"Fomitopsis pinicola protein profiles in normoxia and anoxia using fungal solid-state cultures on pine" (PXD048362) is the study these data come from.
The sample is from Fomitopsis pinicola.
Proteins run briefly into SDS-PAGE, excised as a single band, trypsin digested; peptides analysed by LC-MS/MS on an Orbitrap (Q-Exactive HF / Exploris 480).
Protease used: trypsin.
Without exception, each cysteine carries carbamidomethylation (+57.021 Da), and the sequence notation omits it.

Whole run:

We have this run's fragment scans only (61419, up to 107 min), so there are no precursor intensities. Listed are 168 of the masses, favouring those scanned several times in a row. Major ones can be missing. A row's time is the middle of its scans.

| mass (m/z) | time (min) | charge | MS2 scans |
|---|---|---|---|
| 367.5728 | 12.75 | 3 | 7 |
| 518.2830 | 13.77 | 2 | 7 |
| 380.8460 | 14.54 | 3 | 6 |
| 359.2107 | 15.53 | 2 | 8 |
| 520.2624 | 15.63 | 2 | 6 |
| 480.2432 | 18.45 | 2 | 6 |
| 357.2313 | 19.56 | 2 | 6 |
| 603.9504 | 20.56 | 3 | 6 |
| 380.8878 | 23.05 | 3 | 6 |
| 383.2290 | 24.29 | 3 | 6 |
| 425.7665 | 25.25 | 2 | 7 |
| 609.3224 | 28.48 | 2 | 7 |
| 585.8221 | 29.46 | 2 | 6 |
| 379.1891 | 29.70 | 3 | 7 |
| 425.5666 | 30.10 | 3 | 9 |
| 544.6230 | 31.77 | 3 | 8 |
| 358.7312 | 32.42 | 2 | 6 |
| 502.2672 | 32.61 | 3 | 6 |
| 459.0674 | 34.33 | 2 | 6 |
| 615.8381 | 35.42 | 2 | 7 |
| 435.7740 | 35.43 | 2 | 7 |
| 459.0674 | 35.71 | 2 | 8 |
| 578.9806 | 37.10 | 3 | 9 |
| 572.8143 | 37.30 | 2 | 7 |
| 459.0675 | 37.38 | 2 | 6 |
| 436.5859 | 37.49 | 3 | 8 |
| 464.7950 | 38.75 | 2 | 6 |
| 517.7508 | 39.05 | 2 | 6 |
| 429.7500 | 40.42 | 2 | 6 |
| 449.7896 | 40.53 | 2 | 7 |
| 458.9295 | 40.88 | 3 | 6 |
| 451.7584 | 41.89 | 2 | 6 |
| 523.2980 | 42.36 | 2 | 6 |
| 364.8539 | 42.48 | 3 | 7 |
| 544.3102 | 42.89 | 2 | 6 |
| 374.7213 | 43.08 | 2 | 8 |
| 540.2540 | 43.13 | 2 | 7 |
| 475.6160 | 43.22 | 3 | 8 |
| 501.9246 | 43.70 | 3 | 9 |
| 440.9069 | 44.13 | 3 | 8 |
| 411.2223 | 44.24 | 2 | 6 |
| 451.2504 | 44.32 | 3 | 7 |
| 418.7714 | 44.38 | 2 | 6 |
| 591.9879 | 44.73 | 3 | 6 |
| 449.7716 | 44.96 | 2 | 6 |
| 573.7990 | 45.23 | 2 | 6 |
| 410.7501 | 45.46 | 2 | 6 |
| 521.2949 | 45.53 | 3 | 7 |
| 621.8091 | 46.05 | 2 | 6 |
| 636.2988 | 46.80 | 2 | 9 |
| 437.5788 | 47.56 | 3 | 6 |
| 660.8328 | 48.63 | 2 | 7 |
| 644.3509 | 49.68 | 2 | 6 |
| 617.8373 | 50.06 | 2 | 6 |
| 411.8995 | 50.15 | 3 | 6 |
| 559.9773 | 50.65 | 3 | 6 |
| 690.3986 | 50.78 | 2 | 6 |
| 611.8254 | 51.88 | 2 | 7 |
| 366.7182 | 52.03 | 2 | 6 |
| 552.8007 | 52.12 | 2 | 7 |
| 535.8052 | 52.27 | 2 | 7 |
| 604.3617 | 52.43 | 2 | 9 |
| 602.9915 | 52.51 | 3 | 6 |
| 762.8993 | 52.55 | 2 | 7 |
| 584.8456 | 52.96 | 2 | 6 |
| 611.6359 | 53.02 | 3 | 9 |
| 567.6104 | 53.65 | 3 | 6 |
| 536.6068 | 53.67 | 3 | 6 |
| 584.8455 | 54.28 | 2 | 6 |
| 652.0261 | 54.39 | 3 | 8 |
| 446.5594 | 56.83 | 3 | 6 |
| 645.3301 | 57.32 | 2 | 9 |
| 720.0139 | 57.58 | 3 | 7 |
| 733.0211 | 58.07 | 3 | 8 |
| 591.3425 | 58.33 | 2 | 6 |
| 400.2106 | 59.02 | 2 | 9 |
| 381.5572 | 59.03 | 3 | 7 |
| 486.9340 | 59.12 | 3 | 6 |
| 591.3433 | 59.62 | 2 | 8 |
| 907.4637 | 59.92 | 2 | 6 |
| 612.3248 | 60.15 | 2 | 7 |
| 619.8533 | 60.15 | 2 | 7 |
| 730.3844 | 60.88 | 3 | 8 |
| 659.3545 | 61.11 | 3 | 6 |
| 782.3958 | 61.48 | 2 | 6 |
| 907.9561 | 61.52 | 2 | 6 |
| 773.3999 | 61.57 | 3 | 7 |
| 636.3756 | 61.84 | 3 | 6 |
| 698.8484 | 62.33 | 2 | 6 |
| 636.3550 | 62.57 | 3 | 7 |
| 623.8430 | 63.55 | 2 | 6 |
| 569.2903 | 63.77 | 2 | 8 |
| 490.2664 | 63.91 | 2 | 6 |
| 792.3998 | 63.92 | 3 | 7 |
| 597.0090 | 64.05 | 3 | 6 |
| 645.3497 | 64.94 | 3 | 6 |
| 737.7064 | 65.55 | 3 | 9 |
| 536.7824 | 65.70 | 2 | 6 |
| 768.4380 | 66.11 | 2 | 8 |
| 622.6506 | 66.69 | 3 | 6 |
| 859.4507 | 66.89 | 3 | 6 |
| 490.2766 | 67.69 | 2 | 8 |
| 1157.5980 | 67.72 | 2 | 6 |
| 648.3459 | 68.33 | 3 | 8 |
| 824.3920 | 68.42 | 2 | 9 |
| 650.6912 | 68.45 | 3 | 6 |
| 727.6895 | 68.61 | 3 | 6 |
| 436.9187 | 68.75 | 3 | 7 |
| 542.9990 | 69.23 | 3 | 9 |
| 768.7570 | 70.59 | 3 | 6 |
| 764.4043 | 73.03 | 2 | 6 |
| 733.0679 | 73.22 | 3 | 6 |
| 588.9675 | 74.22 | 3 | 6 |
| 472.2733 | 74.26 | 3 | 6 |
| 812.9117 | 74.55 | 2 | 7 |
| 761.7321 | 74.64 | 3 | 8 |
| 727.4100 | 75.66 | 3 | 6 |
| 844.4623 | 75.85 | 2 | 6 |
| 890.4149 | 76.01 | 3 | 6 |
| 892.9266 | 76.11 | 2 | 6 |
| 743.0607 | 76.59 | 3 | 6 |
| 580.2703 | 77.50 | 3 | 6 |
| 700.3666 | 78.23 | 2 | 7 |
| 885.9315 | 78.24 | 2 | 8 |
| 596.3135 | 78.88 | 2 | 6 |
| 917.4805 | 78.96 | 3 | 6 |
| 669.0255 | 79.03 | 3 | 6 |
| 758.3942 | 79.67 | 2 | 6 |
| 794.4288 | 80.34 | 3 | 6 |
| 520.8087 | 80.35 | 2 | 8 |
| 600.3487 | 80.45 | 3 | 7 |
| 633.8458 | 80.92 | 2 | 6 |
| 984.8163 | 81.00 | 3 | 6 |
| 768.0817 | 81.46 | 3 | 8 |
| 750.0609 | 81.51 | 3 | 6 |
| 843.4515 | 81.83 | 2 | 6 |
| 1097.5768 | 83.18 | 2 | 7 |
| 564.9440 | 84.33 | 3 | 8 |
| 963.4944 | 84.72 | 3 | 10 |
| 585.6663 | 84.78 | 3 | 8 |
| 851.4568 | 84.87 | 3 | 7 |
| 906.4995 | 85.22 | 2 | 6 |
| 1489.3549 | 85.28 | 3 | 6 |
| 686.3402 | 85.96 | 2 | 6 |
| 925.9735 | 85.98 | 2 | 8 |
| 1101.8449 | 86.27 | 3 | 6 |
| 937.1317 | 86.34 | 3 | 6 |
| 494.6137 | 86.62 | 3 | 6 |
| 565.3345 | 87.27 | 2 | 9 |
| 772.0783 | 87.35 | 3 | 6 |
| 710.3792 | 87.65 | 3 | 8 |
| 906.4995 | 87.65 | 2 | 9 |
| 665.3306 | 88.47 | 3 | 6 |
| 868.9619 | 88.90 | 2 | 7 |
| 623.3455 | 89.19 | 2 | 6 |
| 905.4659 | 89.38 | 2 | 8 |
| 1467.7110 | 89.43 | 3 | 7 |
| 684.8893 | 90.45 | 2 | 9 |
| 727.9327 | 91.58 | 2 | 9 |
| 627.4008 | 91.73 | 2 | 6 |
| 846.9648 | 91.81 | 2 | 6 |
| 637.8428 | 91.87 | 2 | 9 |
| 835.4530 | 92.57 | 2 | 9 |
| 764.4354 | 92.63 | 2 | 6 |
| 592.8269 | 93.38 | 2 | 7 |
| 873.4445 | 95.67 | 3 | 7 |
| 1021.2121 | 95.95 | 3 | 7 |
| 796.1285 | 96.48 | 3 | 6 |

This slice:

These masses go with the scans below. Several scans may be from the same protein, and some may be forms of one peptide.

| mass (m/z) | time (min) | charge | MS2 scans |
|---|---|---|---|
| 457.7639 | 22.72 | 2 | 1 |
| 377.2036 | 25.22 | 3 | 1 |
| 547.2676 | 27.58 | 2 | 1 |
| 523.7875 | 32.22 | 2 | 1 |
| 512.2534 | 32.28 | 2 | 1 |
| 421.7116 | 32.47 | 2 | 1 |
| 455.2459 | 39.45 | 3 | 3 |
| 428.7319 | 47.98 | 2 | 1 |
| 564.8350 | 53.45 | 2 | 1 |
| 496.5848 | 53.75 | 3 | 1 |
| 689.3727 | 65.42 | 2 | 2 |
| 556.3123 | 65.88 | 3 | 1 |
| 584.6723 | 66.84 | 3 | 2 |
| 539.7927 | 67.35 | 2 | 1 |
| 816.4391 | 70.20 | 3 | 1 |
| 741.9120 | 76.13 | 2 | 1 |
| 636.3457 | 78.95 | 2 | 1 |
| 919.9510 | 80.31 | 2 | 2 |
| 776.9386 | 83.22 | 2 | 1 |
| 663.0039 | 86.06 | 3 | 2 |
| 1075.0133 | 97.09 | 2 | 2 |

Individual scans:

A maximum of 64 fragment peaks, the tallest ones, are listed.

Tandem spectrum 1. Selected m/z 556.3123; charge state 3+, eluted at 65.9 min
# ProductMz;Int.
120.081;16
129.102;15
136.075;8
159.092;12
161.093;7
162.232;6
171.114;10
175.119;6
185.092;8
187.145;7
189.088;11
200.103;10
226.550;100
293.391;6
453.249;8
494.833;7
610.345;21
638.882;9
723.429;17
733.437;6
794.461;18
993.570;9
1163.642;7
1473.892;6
Putative peptide: none found

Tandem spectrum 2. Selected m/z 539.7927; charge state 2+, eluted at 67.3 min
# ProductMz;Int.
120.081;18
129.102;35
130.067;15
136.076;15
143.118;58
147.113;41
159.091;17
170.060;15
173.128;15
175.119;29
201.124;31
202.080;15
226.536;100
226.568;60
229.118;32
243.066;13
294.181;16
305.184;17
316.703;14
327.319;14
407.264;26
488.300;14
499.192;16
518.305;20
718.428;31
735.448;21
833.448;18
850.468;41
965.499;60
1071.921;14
Putative peptide: IDDSLQLFK
Chance of being right: 95%
Runners-up: nothing close
Annotation: y1 +K (147.113), y2 +F (294.181), y3 +L (407.264), y6 +SLQ (735.448), y7 +D (850.468), y8 +D (965.499), b2 +ID (229.118), y1-H2O (129.102), y4-NH3 (518.305), y7-NH3 (833.448), a2 (201.124), imm. F (120.081)

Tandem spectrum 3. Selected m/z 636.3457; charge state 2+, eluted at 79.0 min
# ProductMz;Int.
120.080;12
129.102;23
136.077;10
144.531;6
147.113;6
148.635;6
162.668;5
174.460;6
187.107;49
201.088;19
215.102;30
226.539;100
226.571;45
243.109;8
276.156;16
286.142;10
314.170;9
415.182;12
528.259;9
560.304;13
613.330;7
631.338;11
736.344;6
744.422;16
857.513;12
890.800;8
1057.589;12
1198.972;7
Putative peptide: DVAELIAGNLKE
Chance of being right: 99%
Runners-up: nothing close
Annotation: y2 +KE (276.156), y5 +GNL (560.304), y6 +A (631.338), y7 +I (744.422), y8 +L (857.513), y10 +AE (1057.589), b2 +DV (215.102), b3 +A (286.142), b4 +E (415.182), b5 +L (528.259), y6-H2O (613.330), a2 (187.107), internal-AE (201.088), internal-AGN (243.109), internal-AEL (314.170)

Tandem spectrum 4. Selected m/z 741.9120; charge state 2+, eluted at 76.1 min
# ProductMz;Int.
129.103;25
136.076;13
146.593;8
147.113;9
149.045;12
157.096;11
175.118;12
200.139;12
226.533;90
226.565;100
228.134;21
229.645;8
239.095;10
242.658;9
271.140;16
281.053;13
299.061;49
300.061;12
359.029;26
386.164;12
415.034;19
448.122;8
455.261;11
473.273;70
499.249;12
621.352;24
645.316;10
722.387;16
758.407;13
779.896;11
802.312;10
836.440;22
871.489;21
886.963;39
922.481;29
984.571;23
Putative peptide: GDINVLLLGDPGTAK
Chance of being right: 90%
Runners-up: nothing close
Annotation: y1 +K (147.113), y5 (473.273), y7 +GD (645.316), y8 +L (758.407), y9 +L (871.489), y10 +L (984.571), b5 (499.249), y1-H2O (129.103), y2-H2O (200.139), y5-H2O (455.261)

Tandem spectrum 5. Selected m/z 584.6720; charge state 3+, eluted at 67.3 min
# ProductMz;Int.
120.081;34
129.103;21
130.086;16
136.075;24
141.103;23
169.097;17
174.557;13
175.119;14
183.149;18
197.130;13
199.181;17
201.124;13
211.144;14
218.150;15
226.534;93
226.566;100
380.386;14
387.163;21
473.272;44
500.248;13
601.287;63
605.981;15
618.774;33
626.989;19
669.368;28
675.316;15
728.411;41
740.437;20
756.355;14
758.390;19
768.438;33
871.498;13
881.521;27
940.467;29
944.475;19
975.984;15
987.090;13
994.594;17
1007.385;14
Putative peptide: IRGDINVLLLGDPGTAK
Chance of being right: 45%
Runners-up: LRGDINVLLLGDPGTAK (confidence 45%)
Mass alone cannot separate the I and L versions.
Annotation (top candidate): y2 +AK (218.150), y5 +PGT (473.272), y9 (871.498), b6 (669.368), b7 +V (768.438), b8 +L (881.521), b9 +L (994.594), y1-H2O (129.103), y1-NH3 (130.086), y2-NH3 (201.124), a7 (740.437)

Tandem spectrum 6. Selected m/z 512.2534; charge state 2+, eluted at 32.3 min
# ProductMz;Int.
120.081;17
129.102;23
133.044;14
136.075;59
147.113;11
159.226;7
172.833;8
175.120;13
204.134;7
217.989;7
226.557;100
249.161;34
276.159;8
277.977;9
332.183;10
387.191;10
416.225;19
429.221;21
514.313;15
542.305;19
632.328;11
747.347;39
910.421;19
Putative peptide: LYDLDQEK
Chance of being right: 99%
Runners-up: nothing close
Annotation: y1 +K (147.113), y2 +E (276.159), y5 +LDQ (632.328), y6 +D (747.347), y7 +Y (910.421), y1-H2O (129.102), y3-NH3 (387.191), a2 (249.161), imm. Y (136.075)

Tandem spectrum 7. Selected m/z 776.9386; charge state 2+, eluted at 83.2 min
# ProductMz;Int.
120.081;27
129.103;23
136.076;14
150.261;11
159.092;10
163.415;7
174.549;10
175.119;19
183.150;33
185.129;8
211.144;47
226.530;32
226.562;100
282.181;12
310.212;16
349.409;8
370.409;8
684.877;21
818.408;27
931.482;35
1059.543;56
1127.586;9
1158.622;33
Putative peptide: LAPLVQLESQLADR
Chance of being right: 99%
Runners-up: nothing close
Annotation: y1 +R (175.119), y7 (818.408), y8 +L (931.482), y9 +Q (1059.543), y10 +V (1158.622), y12(2+) +PL (684.877), b2 +LA (185.129), b3 +P (282.181), internal-PLV (310.212)

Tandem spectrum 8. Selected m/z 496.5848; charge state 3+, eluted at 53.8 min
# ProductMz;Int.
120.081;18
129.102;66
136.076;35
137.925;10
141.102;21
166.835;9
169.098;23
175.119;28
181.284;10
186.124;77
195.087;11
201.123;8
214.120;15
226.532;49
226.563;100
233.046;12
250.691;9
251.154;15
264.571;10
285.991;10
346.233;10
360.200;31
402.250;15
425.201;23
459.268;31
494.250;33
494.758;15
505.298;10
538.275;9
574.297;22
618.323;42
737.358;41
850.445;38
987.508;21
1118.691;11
Putative peptide: NVTWHLYDVGGAR
Chance of being right: 99%
Runners-up: nothing close
Annotation: y1 +R (175.119), y4 +GGA (360.200), y5 +V (459.268), y6 +D (574.297), y7 +Y (737.358), y8 +L (850.445), y9 +H (987.508), y9(2+) (494.250), b2 +NV (214.120), a2 (186.124), internal-VT (201.123), internal-TWHL (538.275), imm. Y (136.076)

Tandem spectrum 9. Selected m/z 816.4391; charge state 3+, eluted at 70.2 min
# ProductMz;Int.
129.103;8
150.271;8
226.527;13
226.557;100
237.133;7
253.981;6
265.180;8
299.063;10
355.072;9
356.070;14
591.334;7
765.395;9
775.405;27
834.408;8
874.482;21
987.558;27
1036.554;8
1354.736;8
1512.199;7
Putative peptide: VHSLGEAASLAGPNGVLVNATGLGSR
Chance of being right: 90%
Runners-up: nothing close
Annotation: y8 (775.405), y9 +V (874.482), y10 +L (987.558), y14 (1354.736), b2 +VH (237.133), b8 (765.395), b11 +SLA (1036.554), b9-H2O (834.408)

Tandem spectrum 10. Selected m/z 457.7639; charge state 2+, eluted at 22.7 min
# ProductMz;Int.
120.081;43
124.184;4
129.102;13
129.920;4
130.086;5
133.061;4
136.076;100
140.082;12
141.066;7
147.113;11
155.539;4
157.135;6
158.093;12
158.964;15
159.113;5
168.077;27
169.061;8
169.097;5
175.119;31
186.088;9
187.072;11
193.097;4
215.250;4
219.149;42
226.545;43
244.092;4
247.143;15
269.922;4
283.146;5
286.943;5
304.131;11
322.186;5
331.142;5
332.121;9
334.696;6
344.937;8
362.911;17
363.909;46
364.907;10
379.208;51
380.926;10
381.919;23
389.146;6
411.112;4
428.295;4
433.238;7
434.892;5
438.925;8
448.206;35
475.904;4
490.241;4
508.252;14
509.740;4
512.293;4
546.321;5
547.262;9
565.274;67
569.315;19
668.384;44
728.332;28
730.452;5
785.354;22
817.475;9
Putative peptide: FVVGSHLR
Chance of being right: 95%
Runners-up: nothing close
Annotation: y1 +R (175.119), y4 +SHL (512.293), y5 +G (569.315), y6 +V (668.384), y6(2+) (334.696), b2 +FV (247.143), y1-NH3 (158.093), a2 (219.149), imm. F (120.081)
Probably co-isolated: QGYGEGFR, charge 2, m/z 457.21; its peaks: b2 (186.088), y2 (322.186), y3 (379.208), y4 (508.252), y5 (565.274), y6 (728.332), y7 (785.354)

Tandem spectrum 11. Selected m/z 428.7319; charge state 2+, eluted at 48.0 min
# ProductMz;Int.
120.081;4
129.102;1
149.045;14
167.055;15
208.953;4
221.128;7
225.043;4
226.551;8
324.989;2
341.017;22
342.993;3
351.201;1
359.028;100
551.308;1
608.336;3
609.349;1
Putative peptide: TFGVTFGK
Chance of being right: 90%
Runners-up: nothing close
Annotation: y3 +FGK (351.201), y5 +VT (551.308), y6 +G (608.336), y1-H2O (129.102), a2 (221.128), imm. F (120.081)

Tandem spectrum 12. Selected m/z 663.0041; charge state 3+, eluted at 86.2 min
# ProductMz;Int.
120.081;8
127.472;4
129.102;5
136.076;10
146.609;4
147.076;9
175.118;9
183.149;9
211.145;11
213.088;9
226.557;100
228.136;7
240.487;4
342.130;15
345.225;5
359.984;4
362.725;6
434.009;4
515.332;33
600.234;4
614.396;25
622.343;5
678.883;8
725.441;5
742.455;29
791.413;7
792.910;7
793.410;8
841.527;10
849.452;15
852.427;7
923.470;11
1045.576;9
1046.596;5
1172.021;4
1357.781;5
Putative peptide: no peptide assigned

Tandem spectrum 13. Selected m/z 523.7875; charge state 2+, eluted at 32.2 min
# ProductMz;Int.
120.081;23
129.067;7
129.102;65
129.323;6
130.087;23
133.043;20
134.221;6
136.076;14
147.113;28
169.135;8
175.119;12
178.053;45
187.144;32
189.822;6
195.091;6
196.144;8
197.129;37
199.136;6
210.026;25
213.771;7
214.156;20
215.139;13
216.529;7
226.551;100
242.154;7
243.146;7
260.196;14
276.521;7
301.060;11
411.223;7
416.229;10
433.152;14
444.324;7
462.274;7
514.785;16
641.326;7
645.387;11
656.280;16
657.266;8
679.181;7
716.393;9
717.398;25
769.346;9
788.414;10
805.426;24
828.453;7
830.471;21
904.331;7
Putative peptide: QICSNALLK
Chance of being right: 90%
Runners-up: nothing close
Annotation: y1 +K (147.113), y2 +L (260.196), y4 +AL (444.324), y6 +SN (645.387), y7 +C (805.426), b2 +QI (242.154), y1-H2O (129.102), y1-NH3 (130.087), b6-H2O (656.280), b6-NH3 (657.266), a2 (214.156), p-H2O(2+) (514.785), internal-CSNA (433.152), imm. C(cam) (133.043)

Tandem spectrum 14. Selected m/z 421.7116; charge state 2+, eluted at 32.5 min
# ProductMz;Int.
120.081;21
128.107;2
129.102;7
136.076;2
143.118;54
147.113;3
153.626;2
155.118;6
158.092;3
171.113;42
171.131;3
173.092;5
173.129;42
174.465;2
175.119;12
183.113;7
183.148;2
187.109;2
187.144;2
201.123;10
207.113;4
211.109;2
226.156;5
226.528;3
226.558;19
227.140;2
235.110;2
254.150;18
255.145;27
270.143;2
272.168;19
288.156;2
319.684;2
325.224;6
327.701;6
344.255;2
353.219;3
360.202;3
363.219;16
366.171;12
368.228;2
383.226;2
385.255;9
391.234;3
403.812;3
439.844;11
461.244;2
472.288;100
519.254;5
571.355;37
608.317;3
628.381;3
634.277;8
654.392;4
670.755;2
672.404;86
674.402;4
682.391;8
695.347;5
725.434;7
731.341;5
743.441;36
Putative peptide: FSFTGQR
Chance of being right: 90%
Runners-up: nothing close
Annotation: y1 +R (175.119), y3 +GQ (360.202), y4 +T (461.244), y5 +F (608.317), y6 +S (695.347), b2 +FS (235.110), y1-NH3 (158.092), a2 (207.113), imm. F (120.081)
Probably co-isolated: VATVSLPR, charge 2, m/z 421.76; its peaks: b2 (171.113), y3 (385.255), y4 (472.288), y5 (571.355), y6 (672.404), y7 (743.441)

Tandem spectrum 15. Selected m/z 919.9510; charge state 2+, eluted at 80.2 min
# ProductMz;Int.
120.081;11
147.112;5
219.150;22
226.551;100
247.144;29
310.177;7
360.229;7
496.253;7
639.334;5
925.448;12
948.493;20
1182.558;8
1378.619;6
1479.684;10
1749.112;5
Putative peptide: VFLTADEDPNQLWYK
Chance of being right: 99%
Runners-up: nothing close
Annotation: y1 +K (147.112), y2 +Y (310.177), y3 +W (496.253), y7 (948.493), y11 (1378.619), y12 +T (1479.684), b2 +VF (247.144), b3 +L (360.229), a2 (219.150), imm. F (120.081)

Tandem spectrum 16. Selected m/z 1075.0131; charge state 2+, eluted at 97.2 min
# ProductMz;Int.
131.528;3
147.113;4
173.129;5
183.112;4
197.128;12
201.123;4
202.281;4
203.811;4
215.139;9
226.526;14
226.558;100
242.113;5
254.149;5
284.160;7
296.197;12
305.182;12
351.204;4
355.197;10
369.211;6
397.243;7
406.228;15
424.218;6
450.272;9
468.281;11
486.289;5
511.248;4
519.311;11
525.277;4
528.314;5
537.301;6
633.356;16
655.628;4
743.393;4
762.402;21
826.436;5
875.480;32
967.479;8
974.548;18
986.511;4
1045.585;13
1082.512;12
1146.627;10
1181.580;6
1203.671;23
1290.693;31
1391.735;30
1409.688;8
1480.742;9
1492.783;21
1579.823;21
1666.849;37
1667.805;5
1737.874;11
Putative peptide: VGNPDWADLVDTQVTDFTR
Chance of being right: 90%
Runners-up: nothing close
Annotation: y8 (967.479), y9 +D (1082.512), y10 +V (1181.580), y12 +DL (1409.688), y13 +A (1480.742)

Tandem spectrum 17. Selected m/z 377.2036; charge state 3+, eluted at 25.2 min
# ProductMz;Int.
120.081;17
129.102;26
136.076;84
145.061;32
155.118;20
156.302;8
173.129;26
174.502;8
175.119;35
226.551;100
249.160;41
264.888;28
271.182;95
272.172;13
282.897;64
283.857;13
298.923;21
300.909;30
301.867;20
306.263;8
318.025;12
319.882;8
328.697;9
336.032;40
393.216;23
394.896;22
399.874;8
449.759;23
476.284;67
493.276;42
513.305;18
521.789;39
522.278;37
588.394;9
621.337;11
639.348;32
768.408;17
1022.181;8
Putative peptide: SGSIEDLRPR
Chance of being right: 99%
Runners-up: nothing close
Annotation: y1 +R (175.119), y2 +P (272.172), y4(2+) +LR (271.182), y5(2+) +D (328.697), y6(2+) +E (393.216), y7(2+) +I (449.759), y8(2+) +S (493.276), y9(2+) +G (521.789), b2 +SG (145.061), y6-NH3 (768.408)

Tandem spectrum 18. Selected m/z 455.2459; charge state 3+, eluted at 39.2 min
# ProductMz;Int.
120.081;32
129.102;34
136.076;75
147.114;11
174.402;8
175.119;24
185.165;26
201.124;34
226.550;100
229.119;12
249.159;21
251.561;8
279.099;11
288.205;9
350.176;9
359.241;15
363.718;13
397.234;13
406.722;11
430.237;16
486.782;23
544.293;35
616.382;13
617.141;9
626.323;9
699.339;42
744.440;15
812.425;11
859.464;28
Putative peptide: LYDLDQEKLAR
Chance of being right: 99%
Runners-up: nothing close
Annotation: y1 +R (175.119), y3 +LA (359.241), y5 +EK (616.382), y6 +Q (744.440), y7 +D (859.464), y7(2+) (430.237), y8(2+) +L (486.782), y9(2+) +D (544.293), y6-H2O(2+) (363.718), a2 (249.159), internal-DL-CO (201.124), internal-DL (229.119), internal-YD (279.099), imm. Y (136.076)

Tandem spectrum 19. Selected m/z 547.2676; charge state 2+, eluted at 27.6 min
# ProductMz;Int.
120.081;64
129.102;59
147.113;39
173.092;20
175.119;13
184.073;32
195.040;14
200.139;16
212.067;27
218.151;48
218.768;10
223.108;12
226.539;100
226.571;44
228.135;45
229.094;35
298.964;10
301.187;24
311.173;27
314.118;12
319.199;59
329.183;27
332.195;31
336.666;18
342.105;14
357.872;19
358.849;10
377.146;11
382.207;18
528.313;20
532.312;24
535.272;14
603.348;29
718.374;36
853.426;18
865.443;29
Putative peptide: NNFDASLNAK
Chance of being right: 99%
Runners-up: nothing close
Annotation: y1 +K (147.113), y2 +A (218.151), y3 +N (332.195), y5 +SL (532.312), y6 +A (603.348), y7 +D (718.374), y8 +F (865.443), b2 +NN (229.094), y1-H2O (129.102), y2-H2O (200.139), b2-NH3 (212.067), internal-NFD (377.146), imm. F (120.081)

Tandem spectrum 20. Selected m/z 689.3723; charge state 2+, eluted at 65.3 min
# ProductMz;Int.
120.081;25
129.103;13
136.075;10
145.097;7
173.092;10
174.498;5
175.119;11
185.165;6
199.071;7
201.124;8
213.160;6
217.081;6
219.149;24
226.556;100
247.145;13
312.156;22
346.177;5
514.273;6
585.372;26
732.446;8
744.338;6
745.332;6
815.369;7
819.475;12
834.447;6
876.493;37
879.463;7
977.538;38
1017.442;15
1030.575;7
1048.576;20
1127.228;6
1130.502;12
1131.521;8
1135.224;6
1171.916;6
Putative peptide: ESLATGSFPITVR
Chance of being right: 99%
Runners-up: nothing close
Annotation: y1 +R (175.119), y5 (585.372), y6 +F (732.446), y7 +S (819.475), y8 +G (876.493), y9 +T (977.538), y10 +A (1048.576), b2 +ES (217.081), y10-H2O (1030.575), b2-H2O (199.071), b3-H2O (312.156), internal-AT-CO (145.097), internal-AT (173.092), internal-SL (201.124), imm. F (120.081)

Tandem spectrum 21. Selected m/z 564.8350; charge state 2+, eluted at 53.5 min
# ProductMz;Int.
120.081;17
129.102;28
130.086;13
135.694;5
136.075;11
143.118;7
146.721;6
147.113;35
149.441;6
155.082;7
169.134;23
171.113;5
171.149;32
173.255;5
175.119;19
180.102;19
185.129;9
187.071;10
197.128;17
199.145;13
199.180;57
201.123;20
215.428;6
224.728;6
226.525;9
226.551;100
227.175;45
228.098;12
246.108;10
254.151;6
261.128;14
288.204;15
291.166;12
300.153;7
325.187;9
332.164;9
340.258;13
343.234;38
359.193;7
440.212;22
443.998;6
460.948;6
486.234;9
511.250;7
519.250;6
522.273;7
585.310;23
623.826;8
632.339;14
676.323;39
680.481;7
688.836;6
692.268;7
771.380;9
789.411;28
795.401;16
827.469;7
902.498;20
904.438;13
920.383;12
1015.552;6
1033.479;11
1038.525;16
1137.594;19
Putative peptide: LLLLGQAESGK
Chance of being right: 95%
Runners-up: nothing close
Annotation: y1 +K (147.113), y3 +SG (291.166), y7 (676.323), y8 +L (789.411), y9 +L (902.498), b2 +LL (227.175), b3 +L (340.258), y1-H2O (129.102), y1-NH3 (130.086), a2 (199.180)
Probably co-isolated: VVSSAIVDKYIGESAR, charge 3, m/z 565.31; its peaks: y1 (175.119), b2 (199.145), y5 (519.250), y6 (632.339), y7 (795.401), y9 (1038.525), y10 (1137.594)

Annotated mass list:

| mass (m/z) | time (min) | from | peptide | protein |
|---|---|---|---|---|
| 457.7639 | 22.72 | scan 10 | FVVGSHLR | DNA replication licensing factor MCM2 (S8ECA7) |
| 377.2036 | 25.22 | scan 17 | SGSIEDLRPR | FAD dependent oxidoreductase domain-containing protein (S8DNT0) |
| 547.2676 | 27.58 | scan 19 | NNFDASLNAK | DNA replication licensing factor MCM2 (S8ECA7) |
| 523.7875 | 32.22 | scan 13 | QICSNALLK | G-protein alpha subunit (S8ERB1) |
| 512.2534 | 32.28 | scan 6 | LYDLDQEK | DNA replication licensing factor MCM2 (S8ECA7) |
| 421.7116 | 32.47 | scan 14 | FSFTGQR | G-protein alpha subunit (S8ERB1) |
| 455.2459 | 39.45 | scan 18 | LYDLDQEKLAR | DNA replication licensing factor MCM2 (S8ECA7) |
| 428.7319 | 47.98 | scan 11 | TFGVTFGK | G-protein alpha subunit (S8ERB1) |
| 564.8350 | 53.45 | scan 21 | LLLLGQAESGK | G-protein alpha subunit (S8ERB1) |
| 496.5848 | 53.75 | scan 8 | NVTWHLYDVGGAR | G-protein alpha subunit (S8ERB1) |
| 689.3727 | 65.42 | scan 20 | ESLATGSFPITVR | DNA replication licensing factor MCM2 (S8ECA7) |
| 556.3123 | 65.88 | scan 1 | not assigned | - |
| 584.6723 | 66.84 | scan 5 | IRGDINVLLLGDPGTAK (I or L uncertain) | DNA replication licensing factor MCM2 (S8ECA7) |
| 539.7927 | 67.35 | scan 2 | IDDSLQLFK | G-protein alpha subunit (S8ERB1) |
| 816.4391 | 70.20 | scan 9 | VHSLGEAASLAGPNGVLVNATGLGSR | FAD dependent oxidoreductase domain-containing protein (S8G0B1) |
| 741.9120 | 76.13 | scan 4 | GDINVLLLGDPGTAK | DNA replication licensing factor MCM2 (S8ECA7) |
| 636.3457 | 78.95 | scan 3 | DVAELIAGNLKE | FAD dependent oxidoreductase domain-containing protein (S8G0B1) |
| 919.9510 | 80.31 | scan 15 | VFLTADEDPNQLWYK | FAD dependent oxidoreductase domain-containing protein (S8G0B1) |
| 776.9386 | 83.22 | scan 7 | LAPLVQLESQLADR | G-protein alpha subunit (S8ERB1) |
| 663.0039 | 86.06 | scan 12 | not assigned | - |
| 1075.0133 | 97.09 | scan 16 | VGNPDWADLVDTQVTDFTR | Fungal lipase-type domain-containing protein (S8EM74) |

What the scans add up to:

- Scans 2, 7, 8, 11, 13, 14 and 21: 7 peptides of G-protein alpha subunit (FOMPIDRAFT_67446, S8ERB1, Fomitopsis schrenkii). These scans cover residues 73-83, 193-206, 230-237, 249-255, 367-379 and 417-434 of its 532 residues.
- Scans 3, 9 and 15: 3 peptides of FAD dependent oxidoreductase domain-containing protein (FOMPIDRAFT_1022029, S8G0B1, Fomitopsis schrenkii). These scans cover residues 102-116, 170-195 and 356-367 of its 367 residues.
- Scans 4, 5, 6, 10, 18, 19 and 20: 7 peptides of DNA replication licensing factor MCM2 (FOMPIDRAFT_140584, S8ECA7, Fomitopsis schrenkii). These scans cover residues 358-367, 451-467, 616-623, 666-676 and 684-696 of its 837 residues.